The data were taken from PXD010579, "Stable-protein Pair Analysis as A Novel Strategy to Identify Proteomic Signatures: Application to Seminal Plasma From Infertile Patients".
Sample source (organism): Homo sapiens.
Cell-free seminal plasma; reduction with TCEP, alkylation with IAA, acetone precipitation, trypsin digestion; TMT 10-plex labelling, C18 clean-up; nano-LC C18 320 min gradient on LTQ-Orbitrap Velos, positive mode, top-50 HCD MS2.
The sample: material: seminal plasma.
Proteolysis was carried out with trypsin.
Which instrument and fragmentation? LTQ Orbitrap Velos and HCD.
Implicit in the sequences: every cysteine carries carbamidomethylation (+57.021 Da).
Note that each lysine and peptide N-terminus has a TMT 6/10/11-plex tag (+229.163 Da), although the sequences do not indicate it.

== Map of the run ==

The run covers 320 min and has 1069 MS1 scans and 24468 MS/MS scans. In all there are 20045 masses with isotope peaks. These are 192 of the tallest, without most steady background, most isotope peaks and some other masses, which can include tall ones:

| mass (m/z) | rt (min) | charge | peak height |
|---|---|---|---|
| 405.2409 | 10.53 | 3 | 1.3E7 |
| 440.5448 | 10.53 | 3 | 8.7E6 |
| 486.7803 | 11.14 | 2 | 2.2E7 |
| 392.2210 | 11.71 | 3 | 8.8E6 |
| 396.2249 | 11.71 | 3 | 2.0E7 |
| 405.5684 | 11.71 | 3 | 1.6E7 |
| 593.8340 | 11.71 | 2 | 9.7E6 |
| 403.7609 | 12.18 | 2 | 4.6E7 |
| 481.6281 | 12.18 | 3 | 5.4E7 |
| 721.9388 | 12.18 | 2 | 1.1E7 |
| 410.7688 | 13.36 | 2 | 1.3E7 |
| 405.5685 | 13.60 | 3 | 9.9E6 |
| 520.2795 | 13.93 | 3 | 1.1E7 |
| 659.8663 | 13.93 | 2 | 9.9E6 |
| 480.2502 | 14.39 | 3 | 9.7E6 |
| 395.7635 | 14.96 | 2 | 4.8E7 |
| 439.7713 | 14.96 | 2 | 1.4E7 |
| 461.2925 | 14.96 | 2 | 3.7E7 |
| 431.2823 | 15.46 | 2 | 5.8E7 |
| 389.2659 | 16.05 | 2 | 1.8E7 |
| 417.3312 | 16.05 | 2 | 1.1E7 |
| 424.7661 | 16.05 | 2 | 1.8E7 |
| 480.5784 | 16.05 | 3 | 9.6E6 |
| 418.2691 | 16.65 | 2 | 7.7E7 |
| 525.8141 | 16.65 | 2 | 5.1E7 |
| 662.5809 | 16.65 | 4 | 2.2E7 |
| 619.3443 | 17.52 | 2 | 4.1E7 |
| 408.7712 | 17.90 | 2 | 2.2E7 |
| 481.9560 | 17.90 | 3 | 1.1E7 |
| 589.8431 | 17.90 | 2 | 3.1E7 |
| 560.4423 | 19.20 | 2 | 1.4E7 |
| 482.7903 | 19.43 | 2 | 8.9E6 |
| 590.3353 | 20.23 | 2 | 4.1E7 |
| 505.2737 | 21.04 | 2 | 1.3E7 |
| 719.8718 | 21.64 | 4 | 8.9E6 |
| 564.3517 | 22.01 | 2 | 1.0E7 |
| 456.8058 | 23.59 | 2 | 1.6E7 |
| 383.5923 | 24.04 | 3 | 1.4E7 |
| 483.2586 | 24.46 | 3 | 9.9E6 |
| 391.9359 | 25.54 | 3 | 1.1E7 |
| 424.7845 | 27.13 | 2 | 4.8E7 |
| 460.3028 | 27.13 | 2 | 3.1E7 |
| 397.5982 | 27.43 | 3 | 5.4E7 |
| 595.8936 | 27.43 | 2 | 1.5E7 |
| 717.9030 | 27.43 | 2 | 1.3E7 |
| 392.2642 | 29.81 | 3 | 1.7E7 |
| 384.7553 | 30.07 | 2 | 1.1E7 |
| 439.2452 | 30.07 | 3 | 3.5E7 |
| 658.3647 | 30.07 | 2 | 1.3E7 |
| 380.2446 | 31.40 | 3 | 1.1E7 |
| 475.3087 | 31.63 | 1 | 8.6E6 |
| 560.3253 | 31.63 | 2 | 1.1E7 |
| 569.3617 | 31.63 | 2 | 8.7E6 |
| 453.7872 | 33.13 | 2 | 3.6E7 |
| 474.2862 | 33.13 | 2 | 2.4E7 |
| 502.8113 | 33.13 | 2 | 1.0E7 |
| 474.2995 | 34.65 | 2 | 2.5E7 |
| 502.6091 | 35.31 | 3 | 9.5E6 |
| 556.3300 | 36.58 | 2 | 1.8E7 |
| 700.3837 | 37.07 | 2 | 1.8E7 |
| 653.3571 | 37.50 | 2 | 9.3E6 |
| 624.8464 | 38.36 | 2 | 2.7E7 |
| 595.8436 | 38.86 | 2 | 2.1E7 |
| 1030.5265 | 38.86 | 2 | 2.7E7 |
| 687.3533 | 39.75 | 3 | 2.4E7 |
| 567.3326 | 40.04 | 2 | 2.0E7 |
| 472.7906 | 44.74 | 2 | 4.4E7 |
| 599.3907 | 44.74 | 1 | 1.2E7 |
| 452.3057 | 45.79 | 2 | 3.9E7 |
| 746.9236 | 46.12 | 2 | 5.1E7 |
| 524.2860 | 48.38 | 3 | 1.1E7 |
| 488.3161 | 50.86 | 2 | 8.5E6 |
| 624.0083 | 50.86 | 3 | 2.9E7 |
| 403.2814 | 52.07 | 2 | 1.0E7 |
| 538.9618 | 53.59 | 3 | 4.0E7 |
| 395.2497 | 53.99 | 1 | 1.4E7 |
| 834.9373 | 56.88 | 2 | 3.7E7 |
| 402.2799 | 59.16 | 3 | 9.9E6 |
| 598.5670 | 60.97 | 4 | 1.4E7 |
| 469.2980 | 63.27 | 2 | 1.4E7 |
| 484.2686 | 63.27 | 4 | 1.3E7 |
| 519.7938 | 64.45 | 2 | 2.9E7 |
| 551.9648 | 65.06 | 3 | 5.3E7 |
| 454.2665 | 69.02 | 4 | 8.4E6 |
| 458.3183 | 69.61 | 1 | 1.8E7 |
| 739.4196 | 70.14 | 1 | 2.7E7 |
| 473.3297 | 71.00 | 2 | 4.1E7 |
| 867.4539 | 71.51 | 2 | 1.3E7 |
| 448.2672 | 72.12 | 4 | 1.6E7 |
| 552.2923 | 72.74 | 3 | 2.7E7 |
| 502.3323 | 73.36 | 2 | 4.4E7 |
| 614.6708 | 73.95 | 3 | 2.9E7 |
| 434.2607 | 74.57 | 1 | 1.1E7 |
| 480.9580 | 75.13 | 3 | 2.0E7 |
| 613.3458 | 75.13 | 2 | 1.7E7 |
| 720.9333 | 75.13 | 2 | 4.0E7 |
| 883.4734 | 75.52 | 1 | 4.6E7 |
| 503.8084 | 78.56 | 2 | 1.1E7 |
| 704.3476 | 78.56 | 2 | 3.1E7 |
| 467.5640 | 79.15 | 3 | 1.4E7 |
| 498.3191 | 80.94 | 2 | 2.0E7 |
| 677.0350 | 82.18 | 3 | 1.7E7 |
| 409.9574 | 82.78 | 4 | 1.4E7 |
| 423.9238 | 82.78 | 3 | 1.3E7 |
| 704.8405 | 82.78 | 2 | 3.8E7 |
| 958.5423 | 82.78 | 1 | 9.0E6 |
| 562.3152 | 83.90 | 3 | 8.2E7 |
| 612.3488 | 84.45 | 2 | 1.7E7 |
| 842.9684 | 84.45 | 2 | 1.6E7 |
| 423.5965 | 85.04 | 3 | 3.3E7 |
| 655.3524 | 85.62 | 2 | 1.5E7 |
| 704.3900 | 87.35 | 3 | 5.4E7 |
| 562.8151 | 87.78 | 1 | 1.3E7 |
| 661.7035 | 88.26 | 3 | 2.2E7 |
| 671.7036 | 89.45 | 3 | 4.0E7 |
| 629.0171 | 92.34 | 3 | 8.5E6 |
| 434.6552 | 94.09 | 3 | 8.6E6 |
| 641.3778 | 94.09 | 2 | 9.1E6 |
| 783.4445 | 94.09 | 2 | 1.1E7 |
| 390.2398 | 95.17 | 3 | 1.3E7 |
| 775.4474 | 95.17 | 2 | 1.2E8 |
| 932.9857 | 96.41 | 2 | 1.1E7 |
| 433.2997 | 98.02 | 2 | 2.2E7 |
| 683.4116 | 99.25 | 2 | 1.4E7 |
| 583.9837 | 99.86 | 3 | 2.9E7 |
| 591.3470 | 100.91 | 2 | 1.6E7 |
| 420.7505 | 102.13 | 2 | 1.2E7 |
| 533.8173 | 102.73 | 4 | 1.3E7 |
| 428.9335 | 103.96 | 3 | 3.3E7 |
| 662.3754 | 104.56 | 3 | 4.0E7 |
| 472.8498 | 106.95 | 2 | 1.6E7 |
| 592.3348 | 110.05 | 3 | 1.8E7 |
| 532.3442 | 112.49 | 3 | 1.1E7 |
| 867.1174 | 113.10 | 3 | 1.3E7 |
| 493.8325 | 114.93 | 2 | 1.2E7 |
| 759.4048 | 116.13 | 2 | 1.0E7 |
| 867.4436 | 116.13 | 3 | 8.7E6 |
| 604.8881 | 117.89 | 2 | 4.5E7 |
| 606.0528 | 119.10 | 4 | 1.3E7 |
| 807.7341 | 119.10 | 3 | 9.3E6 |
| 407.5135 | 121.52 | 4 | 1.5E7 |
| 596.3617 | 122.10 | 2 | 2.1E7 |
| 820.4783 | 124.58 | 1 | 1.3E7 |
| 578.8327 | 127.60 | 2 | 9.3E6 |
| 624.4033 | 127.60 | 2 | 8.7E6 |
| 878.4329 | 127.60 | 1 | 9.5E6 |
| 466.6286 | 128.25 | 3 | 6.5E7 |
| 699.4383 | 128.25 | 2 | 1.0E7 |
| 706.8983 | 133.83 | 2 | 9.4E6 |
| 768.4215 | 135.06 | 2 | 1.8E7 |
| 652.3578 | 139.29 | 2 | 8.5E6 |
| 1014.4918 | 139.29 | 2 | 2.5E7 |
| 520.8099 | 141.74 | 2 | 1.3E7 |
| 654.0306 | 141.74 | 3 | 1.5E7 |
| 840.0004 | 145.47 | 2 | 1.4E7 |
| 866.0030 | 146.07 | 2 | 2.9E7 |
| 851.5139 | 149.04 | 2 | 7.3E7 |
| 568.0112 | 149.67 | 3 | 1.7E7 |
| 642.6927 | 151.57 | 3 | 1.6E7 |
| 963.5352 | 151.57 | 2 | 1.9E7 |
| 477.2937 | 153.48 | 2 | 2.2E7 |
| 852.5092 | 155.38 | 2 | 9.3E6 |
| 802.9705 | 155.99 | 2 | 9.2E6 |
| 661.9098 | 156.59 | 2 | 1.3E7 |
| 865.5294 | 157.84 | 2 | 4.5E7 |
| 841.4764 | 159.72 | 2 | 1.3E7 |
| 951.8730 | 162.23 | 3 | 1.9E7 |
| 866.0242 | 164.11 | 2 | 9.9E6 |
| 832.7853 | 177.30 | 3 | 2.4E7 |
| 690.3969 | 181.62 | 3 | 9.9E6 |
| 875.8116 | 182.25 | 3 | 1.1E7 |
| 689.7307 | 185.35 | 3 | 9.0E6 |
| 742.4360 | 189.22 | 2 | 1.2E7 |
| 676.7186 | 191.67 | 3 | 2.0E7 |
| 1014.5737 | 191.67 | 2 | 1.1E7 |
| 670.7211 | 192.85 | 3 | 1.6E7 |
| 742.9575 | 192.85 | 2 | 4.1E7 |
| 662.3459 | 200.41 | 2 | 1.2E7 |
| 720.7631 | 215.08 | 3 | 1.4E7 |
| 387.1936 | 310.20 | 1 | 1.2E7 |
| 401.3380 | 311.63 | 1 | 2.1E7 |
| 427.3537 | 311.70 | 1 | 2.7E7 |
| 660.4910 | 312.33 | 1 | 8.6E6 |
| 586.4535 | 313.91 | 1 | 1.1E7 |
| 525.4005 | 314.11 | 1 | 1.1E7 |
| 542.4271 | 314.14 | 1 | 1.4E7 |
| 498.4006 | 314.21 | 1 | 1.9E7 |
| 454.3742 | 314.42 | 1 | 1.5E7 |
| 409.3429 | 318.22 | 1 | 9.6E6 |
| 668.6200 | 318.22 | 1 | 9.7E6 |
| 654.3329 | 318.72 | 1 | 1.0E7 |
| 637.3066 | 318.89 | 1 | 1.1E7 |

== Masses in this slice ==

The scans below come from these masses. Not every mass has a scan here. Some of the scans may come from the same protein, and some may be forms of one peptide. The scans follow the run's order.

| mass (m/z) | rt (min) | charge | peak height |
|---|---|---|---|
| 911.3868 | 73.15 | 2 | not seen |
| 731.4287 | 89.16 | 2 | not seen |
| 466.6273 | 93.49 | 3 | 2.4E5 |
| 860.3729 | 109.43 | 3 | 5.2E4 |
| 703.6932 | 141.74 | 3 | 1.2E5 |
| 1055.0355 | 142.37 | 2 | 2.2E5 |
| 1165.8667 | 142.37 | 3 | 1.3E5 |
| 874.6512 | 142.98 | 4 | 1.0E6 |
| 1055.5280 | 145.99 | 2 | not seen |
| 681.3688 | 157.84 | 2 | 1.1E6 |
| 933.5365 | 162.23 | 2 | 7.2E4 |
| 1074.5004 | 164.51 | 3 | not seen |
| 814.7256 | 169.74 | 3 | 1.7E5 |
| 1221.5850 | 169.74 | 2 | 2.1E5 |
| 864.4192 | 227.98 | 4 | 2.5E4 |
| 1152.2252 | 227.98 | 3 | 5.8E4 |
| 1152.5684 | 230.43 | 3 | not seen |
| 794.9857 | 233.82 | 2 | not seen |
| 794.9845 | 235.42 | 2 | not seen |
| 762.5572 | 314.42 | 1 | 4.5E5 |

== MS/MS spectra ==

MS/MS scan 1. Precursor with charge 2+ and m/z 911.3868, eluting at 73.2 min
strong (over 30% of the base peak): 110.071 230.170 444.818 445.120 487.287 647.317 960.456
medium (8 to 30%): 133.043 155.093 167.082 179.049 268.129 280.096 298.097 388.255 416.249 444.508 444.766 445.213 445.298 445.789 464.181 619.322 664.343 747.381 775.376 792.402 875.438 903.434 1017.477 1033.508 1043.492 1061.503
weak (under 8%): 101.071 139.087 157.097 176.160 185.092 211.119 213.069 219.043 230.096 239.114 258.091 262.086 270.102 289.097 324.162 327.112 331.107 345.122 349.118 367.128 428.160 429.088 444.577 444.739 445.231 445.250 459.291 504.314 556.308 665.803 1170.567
Peptide: WACQQGTHCPSTC, very high, 99%
From: Mucin-6 (MUC6, Q6W4X9)
Fragment ions: [(179.049, "y1 +C"), (280.096, "y2 +T"), (367.128, "y3 +S"), (464.181, "y4 +P"), (416.249, "b1 +W"), (487.287, "b2 +A"), (647.317, "b3 +C"), (775.376, "b4 +Q"), (903.434, "b5 +Q"), (960.456, "b6 +G"), (1061.503, "b7 +T"), (262.086, "y2-H2O"), (349.118, "y3-H2O"), (1043.492, "b7-H2O"), (388.255, "a1"), (459.291, "a2"), (619.322, "a3"), (747.381, "a4"), (875.438, "a5"), (1033.508, "a7"), (157.097, "int PS-CO"), (167.082, "int PS-H2O"), (185.092, "int PS"), (211.119, "int TH-CO"), (230.096, "int CP-CO"), (239.114, "int TH"), (258.091, "int CP"), (270.102, "int HC-CO"), (289.097, "int CQ"), (298.097, "int HC"), (327.112, "int CPS-H2O"), (345.122, "int CPS"), (101.071, "immonium Q"), (110.071, "immonium H"), (133.043, "immonium C(cam)"), (230.170, "tag ion")]

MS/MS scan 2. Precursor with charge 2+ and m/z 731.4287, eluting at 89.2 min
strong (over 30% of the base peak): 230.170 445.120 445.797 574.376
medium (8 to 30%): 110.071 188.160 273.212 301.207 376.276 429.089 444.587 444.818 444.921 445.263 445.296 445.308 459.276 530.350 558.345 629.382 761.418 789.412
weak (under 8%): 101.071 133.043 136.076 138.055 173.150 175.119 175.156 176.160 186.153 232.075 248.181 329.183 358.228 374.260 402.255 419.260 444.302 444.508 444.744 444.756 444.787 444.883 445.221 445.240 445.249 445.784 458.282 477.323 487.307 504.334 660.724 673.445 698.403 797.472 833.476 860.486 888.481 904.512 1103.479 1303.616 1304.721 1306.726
Peptide: ATGVACVPTK, very high, 99%
From: Mucin-6 (MUC6, Q6W4X9)
Fragment ions: [(376.276, "y1 +K"), (477.323, "y2 +T"), (574.376, "y3 +P"), (673.445, "y4 +V"), (833.476, "y5 +C"), (904.512, "y6 +A"), (301.207, "b1 +A"), (402.255, "b2 +T"), (459.276, "b3 +G"), (558.345, "b4 +V"), (629.382, "b5 +A"), (789.412, "b6 +C"), (888.481, "b7 +V"), (273.212, "a1"), (374.260, "a2"), (530.350, "a4"), (761.418, "a6"), (860.486, "a7"), (329.183, "int TGVA"), (133.043, "immonium C(cam)"), (230.170, "tag ion")]

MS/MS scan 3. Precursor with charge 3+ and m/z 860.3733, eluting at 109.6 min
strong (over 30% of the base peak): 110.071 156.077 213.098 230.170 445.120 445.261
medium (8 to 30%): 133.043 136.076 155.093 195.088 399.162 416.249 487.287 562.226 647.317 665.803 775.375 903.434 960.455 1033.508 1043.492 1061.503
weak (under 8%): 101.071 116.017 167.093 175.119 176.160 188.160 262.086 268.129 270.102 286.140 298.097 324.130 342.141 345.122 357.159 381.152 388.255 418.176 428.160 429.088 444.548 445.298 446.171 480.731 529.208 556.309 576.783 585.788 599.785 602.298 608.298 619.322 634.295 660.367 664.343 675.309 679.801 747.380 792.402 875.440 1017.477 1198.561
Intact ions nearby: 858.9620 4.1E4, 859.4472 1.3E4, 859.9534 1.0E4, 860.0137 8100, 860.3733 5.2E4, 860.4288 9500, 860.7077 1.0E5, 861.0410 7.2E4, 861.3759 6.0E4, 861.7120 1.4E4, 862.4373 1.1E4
Relative to scan 1, this peptide measures about 757.34 Da heavier. The peaks in common include that scan's b1, b2, b3, b4, b5, b6 and b7.
Peptide: WACQQGTHCPSTCTLYGEGH, very high, 99%
From: Mucin-6 (MUC6, Q6W4X9)
Fragment ions: [(156.077, "y1 +H"), (213.098, "y2 +G"), (342.141, "y3 +E"), (399.162, "y4 +G"), (562.226, "y5 +Y"), (675.309, "y6 +L"), (416.249, "b1 +W"), (487.287, "b2 +A"), (647.317, "b3 +C"), (775.375, "b4 +Q"), (903.434, "b5 +Q"), (960.455, "b6 +G"), (1061.503, "b7 +T"), (1198.561, "b8 +H"), (599.785, "b8 2+"), (679.801, "b9 2+ +C"), (195.088, "y2-H2O"), (324.130, "y3-H2O"), (381.152, "y4-H2O"), (1043.492, "b7-H2O"), (388.255, "a1"), (619.322, "a3"), (747.380, "a4"), (875.440, "a5"), (1033.508, "a7"), (262.086, "int TC"), (268.129, "int PST-H2O"), (270.102, "int HC-CO"), (286.140, "int PST"), (298.097, "int HC"), (345.122, "int CPS"), (446.171, "int CPST"), (101.071, "immonium Q"), (110.071, "immonium H"), (133.043, "immonium C(cam)"), (136.076, "immonium Y"), (230.170, "tag ion")]

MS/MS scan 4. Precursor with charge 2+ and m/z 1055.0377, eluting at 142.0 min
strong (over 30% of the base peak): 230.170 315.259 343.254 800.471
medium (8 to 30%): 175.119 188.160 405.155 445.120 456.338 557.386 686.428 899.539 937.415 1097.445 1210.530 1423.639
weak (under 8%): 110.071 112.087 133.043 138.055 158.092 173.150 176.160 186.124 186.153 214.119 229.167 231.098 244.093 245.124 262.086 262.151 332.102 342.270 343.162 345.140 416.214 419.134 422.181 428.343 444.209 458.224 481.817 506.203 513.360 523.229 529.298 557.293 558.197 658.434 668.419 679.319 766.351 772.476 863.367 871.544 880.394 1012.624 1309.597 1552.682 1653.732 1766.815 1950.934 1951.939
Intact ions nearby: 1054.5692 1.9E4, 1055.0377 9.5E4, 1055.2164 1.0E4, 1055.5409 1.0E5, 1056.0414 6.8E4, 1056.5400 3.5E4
Peptide: ILTENVICGNSGVTCSR, very high, 99%
From: Mucin-6 (MUC6, Q6W4X9)
Fragment ions: [(175.119, "y1 +R"), (262.151, "y2 +S"), (422.181, "y3 +C"), (523.229, "y4 +T"), (679.319, "y6 +GV"), (766.351, "y7 +S"), (880.394, "y8 +N"), (937.415, "y9 +G"), (1097.445, "y10 +C"), (1210.530, "y11 +I"), (1309.597, "y12 +V"), (1423.639, "y13 +N"), (1552.682, "y14 +E"), (1653.732, "y15 +T"), (1766.815, "y16 +L"), (343.254, "b1 +I"), (456.338, "b2 +L"), (557.386, "b3 +T"), (686.428, "b4 +E"), (800.471, "b5 +N"), (899.539, "b6 +V"), (1012.624, "b7 +I"), (158.092, "y1-NH3"), (245.124, "y2-NH3"), (405.155, "y3-NH3"), (506.203, "y4-NH3"), (863.367, "y8-NH3"), (668.419, "b4-H2O"), (315.259, "a1"), (428.343, "a2"), (658.434, "a4"), (772.476, "a5"), (871.544, "a6"), (186.124, "int NV-CO"), (214.119, "int NV"), (231.098, "int TE"), (244.093, "int EN"), (262.086, "int TC"), (332.102, "int CGN"), (343.162, "int ENV"), (345.140, "int TEN"), (419.134, "int CGNS"), (444.209, "int TENV"), (458.224, "int LTEN"), (112.087, "immonium R-NH3"), (133.043, "immonium C(cam)"), (230.170, "tag ion")]

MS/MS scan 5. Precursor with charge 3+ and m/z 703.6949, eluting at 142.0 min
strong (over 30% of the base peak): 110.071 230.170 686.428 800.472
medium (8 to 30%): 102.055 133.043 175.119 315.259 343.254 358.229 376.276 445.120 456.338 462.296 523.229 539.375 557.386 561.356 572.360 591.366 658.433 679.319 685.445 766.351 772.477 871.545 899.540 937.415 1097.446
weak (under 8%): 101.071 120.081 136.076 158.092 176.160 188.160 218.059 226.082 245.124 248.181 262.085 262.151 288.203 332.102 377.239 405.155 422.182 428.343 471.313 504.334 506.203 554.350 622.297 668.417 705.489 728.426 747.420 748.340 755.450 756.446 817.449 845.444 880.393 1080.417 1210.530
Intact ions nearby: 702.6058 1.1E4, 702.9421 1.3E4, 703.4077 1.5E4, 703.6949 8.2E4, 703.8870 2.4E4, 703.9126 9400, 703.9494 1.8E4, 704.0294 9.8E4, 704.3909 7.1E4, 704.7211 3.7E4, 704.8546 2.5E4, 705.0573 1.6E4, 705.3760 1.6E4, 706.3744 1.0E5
Same neutral mass as scan 4, at another charge and at about the same time. Recurring here: scan 4's y3, y4, y6, y7, y8, y9, y10 and y11.
Peptide: ILTENVICGNSGVTCSR, very high, 99%
From: Mucin-6 (MUC6, Q6W4X9)
Fragment ions: [(175.119, "y1 +R"), (262.151, "y2 +S"), (422.182, "y3 +C"), (523.229, "y4 +T"), (622.297, "y5 +V"), (679.319, "y6 +G"), (766.351, "y7 +S"), (880.393, "y8 +N"), (937.415, "y9 +G"), (1097.446, "y10 +C"), (1210.530, "y11 +I"), (343.254, "b1 +I"), (456.338, "b2 +L"), (557.386, "b3 +T"), (686.428, "b4 +E"), (800.472, "b5 +N"), (899.540, "b6 +V"), (158.092, "y1-NH3"), (245.124, "y2-NH3"), (405.155, "y3-NH3"), (506.203, "y4-NH3"), (748.340, "y7-H2O"), (1080.417, "y10-NH3"), (539.375, "b3-H2O"), (668.417, "b4-H2O"), (315.259, "a1"), (428.343, "a2"), (658.433, "a4"), (772.477, "a5"), (871.545, "a6"), (218.059, "int CG"), (262.085, "int TC"), (332.102, "int CGN"), (102.055, "immonium E"), (133.043, "immonium C(cam)"), (230.170, "tag ion")]

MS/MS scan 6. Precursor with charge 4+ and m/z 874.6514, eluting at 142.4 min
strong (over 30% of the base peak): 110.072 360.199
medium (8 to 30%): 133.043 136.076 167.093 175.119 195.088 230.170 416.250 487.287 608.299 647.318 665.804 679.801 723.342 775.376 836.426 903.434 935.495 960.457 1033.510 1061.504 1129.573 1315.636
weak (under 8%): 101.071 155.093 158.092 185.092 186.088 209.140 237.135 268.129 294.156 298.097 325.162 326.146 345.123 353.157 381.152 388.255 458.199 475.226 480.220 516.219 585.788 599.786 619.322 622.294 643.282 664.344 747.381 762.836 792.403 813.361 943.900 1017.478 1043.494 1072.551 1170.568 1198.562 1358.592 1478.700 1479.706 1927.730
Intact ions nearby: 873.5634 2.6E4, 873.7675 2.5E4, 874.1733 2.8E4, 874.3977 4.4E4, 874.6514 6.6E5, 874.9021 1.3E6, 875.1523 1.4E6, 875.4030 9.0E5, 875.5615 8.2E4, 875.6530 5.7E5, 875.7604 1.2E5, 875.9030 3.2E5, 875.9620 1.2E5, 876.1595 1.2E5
Against scan 3, this peptide measures about 916.48 Da heavier. Recurring here: that scan's b3, b4, b5, b6, b7, b8, b8 2+ and b9 2+. Shifted by that mass: scan 3's y1 to 1072.551 (y9 here), y2 to 1129.573 (y10 here), y4 to 1315.636 (y12 here), y5 to 1478.700 (y13 here).
Peptide: WACQQGTHCPSTCTLYGEGHVITFDGQR, very high, 99%
From: Mucin-6 (MUC6, Q6W4X9)
Fragment ions: [(175.119, "y1 +R"), (360.199, "y3 +GQ"), (475.226, "y4 +D"), (622.294, "y5 +F"), (723.342, "y6 +T"), (836.426, "y7 +I"), (935.495, "y8 +V"), (1072.551, "y9 +H"), (1129.573, "y10 +G"), (1315.636, "y12 +GE"), (1478.700, "y13 +Y"), (416.250, "b1 +W"), (487.287, "b2 +A"), (647.318, "b3 +C"), (775.376, "b4 +Q"), (903.434, "b5 +Q"), (960.457, "b6 +G"), (1061.504, "b7 +T"), (1198.562, "b8 +H"), (599.786, "b8 2+"), (1358.592, "b9 +C"), (679.801, "b9 2+"), (158.092, "y1-NH3"), (458.199, "y4-NH3"), (1043.494, "b7-H2O"), (762.836, "b11-H2O 2+"), (813.361, "b12-H2O 2+"), (943.900, "b14-H2O 2+"), (388.255, "a1"), (619.322, "a3"), (747.381, "a4"), (1033.510, "a7"), (1170.568, "a8"), (167.093, "int GH-CO"), (185.092, "int PS"), (186.088, "int QG"), (195.088, "int GH"), (209.140, "int HV-CO"), (237.135, "int HV"), (294.156, "int GHV"), (298.097, "int HC"), (345.123, "int CPS"), (381.152, "int GEGH"), (101.071, "immonium Q"), (110.072, "immonium H"), (133.043, "immonium C(cam)"), (136.076, "immonium Y"), (230.170, "tag ion"), (1479.706, "y13 13C")]

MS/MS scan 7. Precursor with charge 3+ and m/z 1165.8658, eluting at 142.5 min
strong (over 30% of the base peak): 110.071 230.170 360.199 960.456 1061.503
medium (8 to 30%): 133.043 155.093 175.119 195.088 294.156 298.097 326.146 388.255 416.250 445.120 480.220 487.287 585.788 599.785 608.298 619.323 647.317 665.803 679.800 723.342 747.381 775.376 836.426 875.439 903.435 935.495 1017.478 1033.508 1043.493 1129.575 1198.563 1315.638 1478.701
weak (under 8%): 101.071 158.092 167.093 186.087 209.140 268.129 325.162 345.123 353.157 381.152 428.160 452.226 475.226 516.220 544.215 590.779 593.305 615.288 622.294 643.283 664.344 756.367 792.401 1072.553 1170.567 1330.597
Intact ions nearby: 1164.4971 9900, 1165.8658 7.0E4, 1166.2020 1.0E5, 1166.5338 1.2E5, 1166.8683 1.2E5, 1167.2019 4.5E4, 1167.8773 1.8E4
Same neutral mass as scan 6, in a different charge state and at about the same time. Recurring here: that scan's y5, y6, y7, y8, y9, y10, y12 and y13.
Peptide: WACQQGTHCPSTCTLYGEGHVITFDGQR, very high, 99%
From: Mucin-6 (MUC6, Q6W4X9)
Fragment ions: [(175.119, "y1 +R"), (360.199, "y3 +GQ"), (475.226, "y4 +D"), (622.294, "y5 +F"), (723.342, "y6 +T"), (836.426, "y7 +I"), (935.495, "y8 +V"), (1072.553, "y9 +H"), (1129.575, "y10 +G"), (1315.638, "y12 +GE"), (1478.701, "y13 +Y"), (416.250, "b1 +W"), (487.287, "b2 +A"), (647.317, "b3 +C"), (775.376, "b4 +Q"), (903.435, "b5 +Q"), (960.456, "b6 +G"), (1061.503, "b7 +T"), (1198.563, "b8 +H"), (599.785, "b8 2+"), (679.800, "b9 2+ +C"), (1330.597, "b21 2+"), (158.092, "y1-NH3"), (1043.493, "b7-H2O"), (590.779, "b8-H2O 2+"), (388.255, "a1"), (619.323, "a3"), (747.381, "a4"), (875.439, "a5"), (1033.508, "a7"), (1170.567, "a8"), (167.093, "int GH-CO"), (186.087, "int QG"), (195.088, "int GH"), (294.156, "int GHV"), (298.097, "int HC"), (345.123, "int CPS"), (381.152, "int GEGH"), (101.071, "immonium Q"), (110.071, "immonium H"), (133.043, "immonium C(cam)"), (230.170, "tag ion")]

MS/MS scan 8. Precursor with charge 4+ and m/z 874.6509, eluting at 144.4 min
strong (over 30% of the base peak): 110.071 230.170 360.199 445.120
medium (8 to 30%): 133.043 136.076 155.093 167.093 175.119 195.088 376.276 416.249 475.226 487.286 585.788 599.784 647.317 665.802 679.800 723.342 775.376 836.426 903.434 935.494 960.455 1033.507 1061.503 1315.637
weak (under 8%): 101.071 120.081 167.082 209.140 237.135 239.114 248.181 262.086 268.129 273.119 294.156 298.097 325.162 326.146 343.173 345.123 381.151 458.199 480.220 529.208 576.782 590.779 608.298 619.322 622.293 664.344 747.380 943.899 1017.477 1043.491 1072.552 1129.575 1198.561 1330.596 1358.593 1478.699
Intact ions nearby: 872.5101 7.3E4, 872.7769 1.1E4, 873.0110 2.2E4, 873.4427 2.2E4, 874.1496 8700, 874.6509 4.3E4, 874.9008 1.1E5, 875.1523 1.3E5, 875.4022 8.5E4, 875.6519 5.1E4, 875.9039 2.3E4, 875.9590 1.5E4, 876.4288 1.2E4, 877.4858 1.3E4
Same neutral mass as scan 7, at another charge, but 2 min later. Recurring here: scan 7's y5, y6, y7, y8, y9, y10, y12 and y13.
Peptide: WACQQGTHCPSTCTLYGEGHVITFDGQR, very high, 99%
From: Mucin-6 (MUC6, Q6W4X9)
Fragment ions: [(175.119, "y1 +R"), (360.199, "y3 +GQ"), (475.226, "y4 +D"), (622.293, "y5 +F"), (723.342, "y6 +T"), (836.426, "y7 +I"), (935.494, "y8 +V"), (1072.552, "y9 +H"), (1129.575, "y10 +G"), (1315.637, "y12 +GE"), (1478.699, "y13 +Y"), (416.249, "b1 +W"), (487.286, "b2 +A"), (647.317, "b3 +C"), (775.376, "b4 +Q"), (903.434, "b5 +Q"), (960.455, "b6 +G"), (1061.503, "b7 +T"), (1198.561, "b8 +H"), (599.784, "b8 2+"), (1358.593, "b9 +C"), (679.800, "b9 2+"), (1330.596, "b21 2+"), (343.173, "y3-NH3"), (458.199, "y4-NH3"), (1043.491, "b7-H2O"), (590.779, "b8-H2O 2+"), (943.899, "b14-H2O 2+"), (619.322, "a3"), (747.380, "a4"), (1033.507, "a7"), (167.093, "int GH-CO"), (195.088, "int GH"), (209.140, "int HV-CO"), (237.135, "int HV"), (239.114, "int TH"), (262.086, "int TC"), (294.156, "int GHV"), (298.097, "int HC"), (345.123, "int CPS"), (381.151, "int GEGH"), (101.071, "immonium Q"), (110.071, "immonium H"), (120.081, "immonium F"), (133.043, "immonium C(cam)"), (136.076, "immonium Y"), (230.170, "tag ion")]

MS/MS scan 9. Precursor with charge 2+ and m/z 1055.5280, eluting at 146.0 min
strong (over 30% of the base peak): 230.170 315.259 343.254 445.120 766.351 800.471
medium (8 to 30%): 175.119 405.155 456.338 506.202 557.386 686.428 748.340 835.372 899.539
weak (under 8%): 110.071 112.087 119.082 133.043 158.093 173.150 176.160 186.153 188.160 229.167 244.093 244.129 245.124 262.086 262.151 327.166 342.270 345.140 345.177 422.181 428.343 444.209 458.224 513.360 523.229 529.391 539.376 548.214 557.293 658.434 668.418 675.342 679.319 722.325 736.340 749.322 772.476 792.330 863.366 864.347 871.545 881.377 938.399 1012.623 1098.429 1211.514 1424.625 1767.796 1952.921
Against scan 5, the neutral mass is about 0.98 Da heavier. Recurring here: that scan's b5, b6, y1, y2, y3, y4, y6 and y7. Moved by the same mass: scan 5's y8 to 881.377, y9 to 938.399, y10 to 1098.429, y11 to 1211.514.
Peptide: ILTENVICGN[Deamidated]SGVTCSR, very high, 99%
From: Mucin-6 (MUC6, Q6W4X9)
Fragment ions: [(175.119, "y1 +R"), (262.151, "y2 +S"), (422.181, "y3 +C"), (523.229, "y4 +T"), (679.319, "y6 +GV"), (766.351, "y7 +S"), (881.377, "y8 +N[Deamidated]"), (938.399, "y9 +G"), (1098.429, "y10 +C"), (1211.514, "y11 +I"), (1424.625, "y13 +NV"), (1767.796, "y16 +LTE"), (343.254, "b1 +I"), (456.338, "b2 +L"), (557.386, "b3 +T"), (686.428, "b4 +E"), (800.471, "b5 +N"), (899.539, "b6 +V"), (1012.623, "b7 +I"), (158.093, "y1-NH3"), (245.124, "y2-NH3"), (405.155, "y3-NH3"), (506.202, "y4-NH3"), (748.340, "y7-H2O"), (749.322, "y7-NH3"), (863.366, "y8-H2O"), (864.347, "y8-NH3"), (539.376, "b3-H2O"), (668.418, "b4-H2O"), (315.259, "a1"), (428.343, "a2"), (529.391, "a3"), (658.434, "a4"), (772.476, "a5"), (871.545, "a6"), (244.093, "int EN"), (244.129, "int SGV"), (262.086, "int TC"), (345.140, "int TEN"), (345.177, "int SGVT"), (444.209, "int TENV"), (458.224, "int LTEN"), (112.087, "immonium R-NH3"), (133.043, "immonium C(cam)"), (230.170, "tag ion")]

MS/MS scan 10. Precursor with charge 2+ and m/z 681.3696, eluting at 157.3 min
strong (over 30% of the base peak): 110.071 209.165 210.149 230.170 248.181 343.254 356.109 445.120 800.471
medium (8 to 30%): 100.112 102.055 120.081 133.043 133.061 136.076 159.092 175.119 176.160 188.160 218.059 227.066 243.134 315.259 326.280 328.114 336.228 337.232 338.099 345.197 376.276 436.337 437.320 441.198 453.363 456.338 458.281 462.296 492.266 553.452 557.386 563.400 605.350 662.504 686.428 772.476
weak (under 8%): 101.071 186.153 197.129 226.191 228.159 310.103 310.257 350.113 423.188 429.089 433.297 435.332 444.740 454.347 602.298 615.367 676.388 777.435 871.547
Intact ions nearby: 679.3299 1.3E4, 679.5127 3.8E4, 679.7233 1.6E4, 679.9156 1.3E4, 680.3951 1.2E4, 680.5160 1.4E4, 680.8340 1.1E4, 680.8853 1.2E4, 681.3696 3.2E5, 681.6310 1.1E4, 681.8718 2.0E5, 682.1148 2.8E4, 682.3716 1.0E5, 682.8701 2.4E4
Relative to scan 4, this peptide measures about 747.34 Da lighter. Shared peaks include scan 4's b1, b2, b3, b4 and b5. Shifted by that mass: scan 4's y8 to 133.061 (y1 here), y10 to 350.113 (y3 here).
Peptide: ILTENVICGN, moderate, 75%
From: Mucin-6 (MUC6, Q6W4X9), if the peptide is right
Fragment ions: [(133.061, "y1 +N"), (350.113, "y3 +CG"), (343.254, "b1 +I"), (456.338, "b2 +L"), (557.386, "b3 +T"), (686.428, "b4 +E"), (800.471, "b5 +N"), (315.259, "a1"), (772.476, "a5"), (102.055, "immonium E"), (133.043, "immonium C(cam)"), (230.170, "tag ion")]

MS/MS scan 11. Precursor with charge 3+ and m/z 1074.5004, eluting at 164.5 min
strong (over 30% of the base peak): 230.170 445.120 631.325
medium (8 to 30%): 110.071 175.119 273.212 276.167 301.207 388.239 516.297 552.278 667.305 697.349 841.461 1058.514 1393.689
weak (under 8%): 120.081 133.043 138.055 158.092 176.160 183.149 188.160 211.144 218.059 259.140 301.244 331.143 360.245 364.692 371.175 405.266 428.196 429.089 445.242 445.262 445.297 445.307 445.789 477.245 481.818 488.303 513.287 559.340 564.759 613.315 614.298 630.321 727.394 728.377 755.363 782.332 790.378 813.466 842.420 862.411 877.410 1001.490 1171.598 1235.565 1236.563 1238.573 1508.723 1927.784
Peptide: ASQDPLCGLCGNFNGNM[Oxidation]KDDFETR isolated at M+1, high, 95%
From: Mucin-6 (MUC6, Q6W4X9)
Fragment ions: [(175.119, "y1 +R"), (276.167, "y2 +T"), (552.278, "y4 +FE"), (667.305, "y5 +D"), (782.332, "y6 +D"), (301.207, "b1 +A"), (388.239, "b2 +S"), (516.297, "b3 +Q"), (631.325, "b4 +D"), (728.377, "b5 +P"), (841.461, "b6 +L"), (1001.490, "b7 +C"), (1058.514, "b8 +G"), (1171.598, "b9 +L"), (158.092, "y1-NH3"), (259.140, "y2-NH3"), (1393.689, "y10-CH4SO"), (613.315, "b4-H2O"), (614.298, "b4-NH3"), (273.212, "a1"), (360.245, "a2"), (488.303, "a3"), (813.466, "a6"), (183.149, "int PL-CO"), (211.144, "int PL"), (218.059, "int CG"), (331.143, "int LCG"), (371.175, "int PLC"), (428.196, "int PLCG"), (120.081, "immonium F"), (133.043, "immonium C(cam)"), (230.170, "tag ion")]

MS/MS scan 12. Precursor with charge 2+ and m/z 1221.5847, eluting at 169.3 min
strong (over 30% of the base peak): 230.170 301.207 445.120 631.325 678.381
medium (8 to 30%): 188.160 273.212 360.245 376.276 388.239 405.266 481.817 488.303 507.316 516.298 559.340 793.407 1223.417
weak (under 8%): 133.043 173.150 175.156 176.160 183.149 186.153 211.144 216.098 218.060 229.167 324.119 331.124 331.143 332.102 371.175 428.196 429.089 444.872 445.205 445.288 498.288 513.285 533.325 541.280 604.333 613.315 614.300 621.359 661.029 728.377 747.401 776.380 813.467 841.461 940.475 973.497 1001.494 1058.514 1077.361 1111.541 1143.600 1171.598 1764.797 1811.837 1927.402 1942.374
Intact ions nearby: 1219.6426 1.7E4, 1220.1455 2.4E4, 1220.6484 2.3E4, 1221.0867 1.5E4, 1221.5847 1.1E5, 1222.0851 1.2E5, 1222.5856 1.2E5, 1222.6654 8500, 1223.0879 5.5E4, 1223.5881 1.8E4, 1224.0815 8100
Peptide: ASQDPLCGLCGNFN[Deamidated]GNMK, very high, 99%
From: Mucin-6 (MUC6, Q6W4X9)
Fragment ions: [(376.276, "y1 +K"), (507.316, "y2 +M"), (621.359, "y3 +N"), (678.381, "y4 +G"), (793.407, "y5 +N[Deamidated]"), (940.475, "y6 +F"), (1111.541, "y8 +GN"), (1811.837, "y14"), (301.207, "b1 +A"), (388.239, "b2 +S"), (516.298, "b3 +Q"), (631.325, "b4 +D"), (728.377, "b5 +P"), (841.461, "b6 +L"), (1001.494, "b7 +C"), (1058.514, "b8 +G"), (1171.598, "b9 +L"), (1764.797, "b14"), (604.333, "y3-NH3"), (776.380, "y5-NH3"), (498.288, "b3-H2O"), (613.315, "b4-H2O"), (614.300, "b4-NH3"), (273.212, "a1"), (360.245, "a2"), (488.303, "a3"), (813.467, "a6"), (973.497, "a7"), (1143.600, "a9"), (183.149, "int PL-CO"), (211.144, "int PL"), (216.098, "int SQ"), (218.060, "int CG"), (331.124, "int SQD"), (331.143, "int LCG"), (332.102, "int CGN"), (371.175, "int PLC"), (428.196, "int PLCG"), (541.280, "int PLCGL"), (133.043, "immonium C(cam)"), (230.170, "tag ion")]

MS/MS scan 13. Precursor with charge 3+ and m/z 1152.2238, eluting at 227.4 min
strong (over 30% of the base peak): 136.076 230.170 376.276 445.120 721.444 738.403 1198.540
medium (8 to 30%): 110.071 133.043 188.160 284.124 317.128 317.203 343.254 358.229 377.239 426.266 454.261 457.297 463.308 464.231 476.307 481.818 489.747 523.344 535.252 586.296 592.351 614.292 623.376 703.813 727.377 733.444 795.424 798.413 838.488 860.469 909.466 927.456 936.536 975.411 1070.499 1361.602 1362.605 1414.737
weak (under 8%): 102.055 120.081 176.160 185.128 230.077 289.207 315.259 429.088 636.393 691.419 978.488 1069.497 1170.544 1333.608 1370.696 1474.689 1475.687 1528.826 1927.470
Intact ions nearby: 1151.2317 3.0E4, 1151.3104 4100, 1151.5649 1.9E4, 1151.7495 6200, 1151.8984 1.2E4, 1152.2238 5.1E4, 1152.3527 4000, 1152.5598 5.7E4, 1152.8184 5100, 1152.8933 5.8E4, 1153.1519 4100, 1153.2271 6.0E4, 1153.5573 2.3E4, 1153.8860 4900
Peptide: FVFDGNCEYILATDVCGVNDSQPTFK, very high, 99%
From: Mucin-6 (MUC6, Q6W4X9)
Fragment ions: [(376.276, "y1 +K"), (523.344, "y2 +F"), (721.444, "y4 +PT"), (936.536, "y6 +SQ"), (377.239, "b1 +F"), (476.307, "b2 +V"), (623.376, "b3 +F"), (738.403, "b4 +D"), (795.424, "b5 +G"), (909.466, "b6 +N"), (1069.497, "b7 +C"), (1198.540, "b8 +E"), (1361.602, "b9 +Y"), (1474.689, "b10 +I"), (1170.544, "a8"), (1333.608, "a9"), (317.128, "int VCG"), (102.055, "immonium E"), (120.081, "immonium F"), (133.043, "immonium C(cam)"), (136.076, "immonium Y"), (230.170, "tag ion"), (1070.499, "b7 13C"), (1362.605, "b9 13C"), (1475.687, "b10 13C")]

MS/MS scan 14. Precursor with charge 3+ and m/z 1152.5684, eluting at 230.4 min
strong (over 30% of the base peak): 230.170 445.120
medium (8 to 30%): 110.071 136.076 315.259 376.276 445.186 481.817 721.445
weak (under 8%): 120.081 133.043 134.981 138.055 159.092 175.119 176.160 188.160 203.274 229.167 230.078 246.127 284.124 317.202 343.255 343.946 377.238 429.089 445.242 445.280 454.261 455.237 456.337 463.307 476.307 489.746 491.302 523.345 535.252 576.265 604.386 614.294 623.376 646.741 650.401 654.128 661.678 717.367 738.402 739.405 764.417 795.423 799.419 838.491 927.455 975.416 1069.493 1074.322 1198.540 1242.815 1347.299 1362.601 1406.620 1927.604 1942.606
Peptide: FVFDGNCEYILATDVCGVNDSQPTFK isolated at M+1, high, 90%
From: Mucin-6 (MUC6, Q6W4X9)
Fragment ions: [(376.276, "y1 +K"), (523.345, "y2 +F"), (721.445, "y4 +PT"), (377.238, "b1 +F"), (476.307, "b2 +V"), (623.376, "b3 +F"), (738.402, "b4 +D"), (795.423, "b5 +G"), (1069.493, "b7 +NC"), (1198.540, "b8 +E"), (120.081, "immonium F"), (133.043, "immonium C(cam)"), (136.076, "immonium Y"), (230.170, "tag ion"), (739.405, "b4 13C")]

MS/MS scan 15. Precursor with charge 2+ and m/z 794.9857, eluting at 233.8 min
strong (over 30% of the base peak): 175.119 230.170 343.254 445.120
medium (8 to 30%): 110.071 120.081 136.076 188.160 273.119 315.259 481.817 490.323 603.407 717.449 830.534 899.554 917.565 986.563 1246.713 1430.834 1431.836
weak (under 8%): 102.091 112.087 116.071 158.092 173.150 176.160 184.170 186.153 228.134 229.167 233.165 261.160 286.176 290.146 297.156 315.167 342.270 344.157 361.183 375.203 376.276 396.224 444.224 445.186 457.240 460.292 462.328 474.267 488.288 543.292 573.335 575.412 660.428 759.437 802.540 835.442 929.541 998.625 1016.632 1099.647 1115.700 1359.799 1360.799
Peptide: IFLGGLSVVLADR, very high, 99%
From: Mucin-6 (MUC6, Q6W4X9)
Fragment ions: [(175.119, "y1 +R"), (290.146, "y2 +D"), (361.183, "y3 +A"), (474.267, "y4 +L"), (573.335, "y5 +V"), (759.437, "y7 +SV"), (929.541, "y9 +GL"), (986.563, "y10 +G"), (1099.647, "y11 +L"), (1246.713, "y12 +F"), (343.254, "b1 +I"), (490.323, "b2 +F"), (603.407, "b3 +L"), (660.428, "b4 +G"), (717.449, "b5 +G"), (830.534, "b6 +L"), (917.565, "b7 +S"), (1016.632, "b8 +V"), (1115.700, "b9 +V"), (158.092, "y1-NH3"), (273.119, "y2-NH3"), (344.157, "y3-NH3"), (457.240, "y4-NH3"), (899.554, "b7-H2O"), (998.625, "b8-H2O"), (315.259, "a1"), (462.328, "a2"), (575.412, "a3"), (802.540, "a6"), (228.134, "int LGG"), (233.165, "int FL-CO"), (261.160, "int FL"), (286.176, "int SVV"), (315.167, "int GGLS"), (375.203, "int FLGG"), (112.087, "immonium R-NH3"), (120.081, "immonium F"), (230.170, "tag ion")]

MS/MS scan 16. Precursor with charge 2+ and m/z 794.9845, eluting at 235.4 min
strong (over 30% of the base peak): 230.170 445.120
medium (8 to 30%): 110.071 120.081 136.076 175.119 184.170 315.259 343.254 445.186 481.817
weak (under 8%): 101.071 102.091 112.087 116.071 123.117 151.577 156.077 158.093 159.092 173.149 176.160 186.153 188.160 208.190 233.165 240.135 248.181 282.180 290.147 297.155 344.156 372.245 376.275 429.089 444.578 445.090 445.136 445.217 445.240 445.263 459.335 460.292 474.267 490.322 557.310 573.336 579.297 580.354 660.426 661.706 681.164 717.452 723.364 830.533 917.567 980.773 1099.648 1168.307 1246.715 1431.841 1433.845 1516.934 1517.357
The same precursor as scan 15, but 2 min later. Recurring here: scan 15's b6, b7, y1, y2, y4, y5, y11 and y12.
Peptide: IFLGGLSVVLADR, very high, 99%
From: Mucin-6 (MUC6, Q6W4X9)
Fragment ions: [(175.119, "y1 +R"), (290.147, "y2 +D"), (474.267, "y4 +LA"), (573.336, "y5 +V"), (1099.648, "y11"), (1246.715, "y12 +F"), (343.254, "b1 +I"), (490.322, "b2 +F"), (660.426, "b4 +LG"), (717.452, "b5 +G"), (830.533, "b6 +L"), (917.567, "b7 +S"), (158.093, "y1-NH3"), (344.156, "y3-NH3"), (315.259, "a1"), (112.087, "immonium R-NH3"), (120.081, "immonium F"), (230.170, "tag ion")]

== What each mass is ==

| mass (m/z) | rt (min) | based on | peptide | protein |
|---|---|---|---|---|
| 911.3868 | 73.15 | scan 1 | WACQQGTHCPSTC | MUC6 |
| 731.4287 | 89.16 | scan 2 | ATGVACVPTK | MUC6 |
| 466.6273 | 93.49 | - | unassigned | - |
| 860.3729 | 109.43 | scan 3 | WACQQGTHCPSTCTLYGEGH | MUC6 |
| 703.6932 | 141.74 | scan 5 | ILTENVICGNSGVTCSR | MUC6 |
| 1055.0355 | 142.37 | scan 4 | ILTENVICGNSGVTCSR | MUC6 |
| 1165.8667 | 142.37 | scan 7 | WACQQGTHCPSTCTLYGEGHVITFDGQR | MUC6 |
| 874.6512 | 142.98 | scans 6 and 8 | WACQQGTHCPSTCTLYGEGHVITFDGQR | MUC6 |
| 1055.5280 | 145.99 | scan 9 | ILTENVICGN[Deamidated]SGVTCSR | MUC6 |
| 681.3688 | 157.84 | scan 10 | ILTENVICGN (uncertain) | MUC6, if the peptide is right |
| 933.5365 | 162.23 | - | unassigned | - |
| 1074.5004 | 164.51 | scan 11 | ASQDPLCGLCGNFNGNM[Oxidation]KDDFETR isolated at M+1 | MUC6 |
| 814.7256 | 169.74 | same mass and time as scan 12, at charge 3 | ASQDPLCGLCGNFN[Deamidated]GNMK | MUC6 |
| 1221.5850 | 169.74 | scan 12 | ASQDPLCGLCGNFN[Deamidated]GNMK | MUC6 |
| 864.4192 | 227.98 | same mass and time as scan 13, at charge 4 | FVFDGNCEYILATDVCGVNDSQPTFK | MUC6 |
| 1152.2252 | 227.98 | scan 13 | FVFDGNCEYILATDVCGVNDSQPTFK | MUC6 |
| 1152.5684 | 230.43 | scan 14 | FVFDGNCEYILATDVCGVNDSQPTFK isolated at M+1 | MUC6 |
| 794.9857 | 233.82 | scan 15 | IFLGGLSVVLADR | MUC6 |
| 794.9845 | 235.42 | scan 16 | IFLGGLSVVLADR | MUC6 |
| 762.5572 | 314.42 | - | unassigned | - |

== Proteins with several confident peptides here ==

- Scans 1, 2, 3, 4, 5, 6, 7, 8, 9, 11, 12, 13, 14, 15 and 16: 9 peptides of Mucin-6 (MUC6, Q6W4X9). These scans cover residues 793-802, 856-926, 930-942 and 993-1016 of its 2439 residues. Scan 10 may belong here too.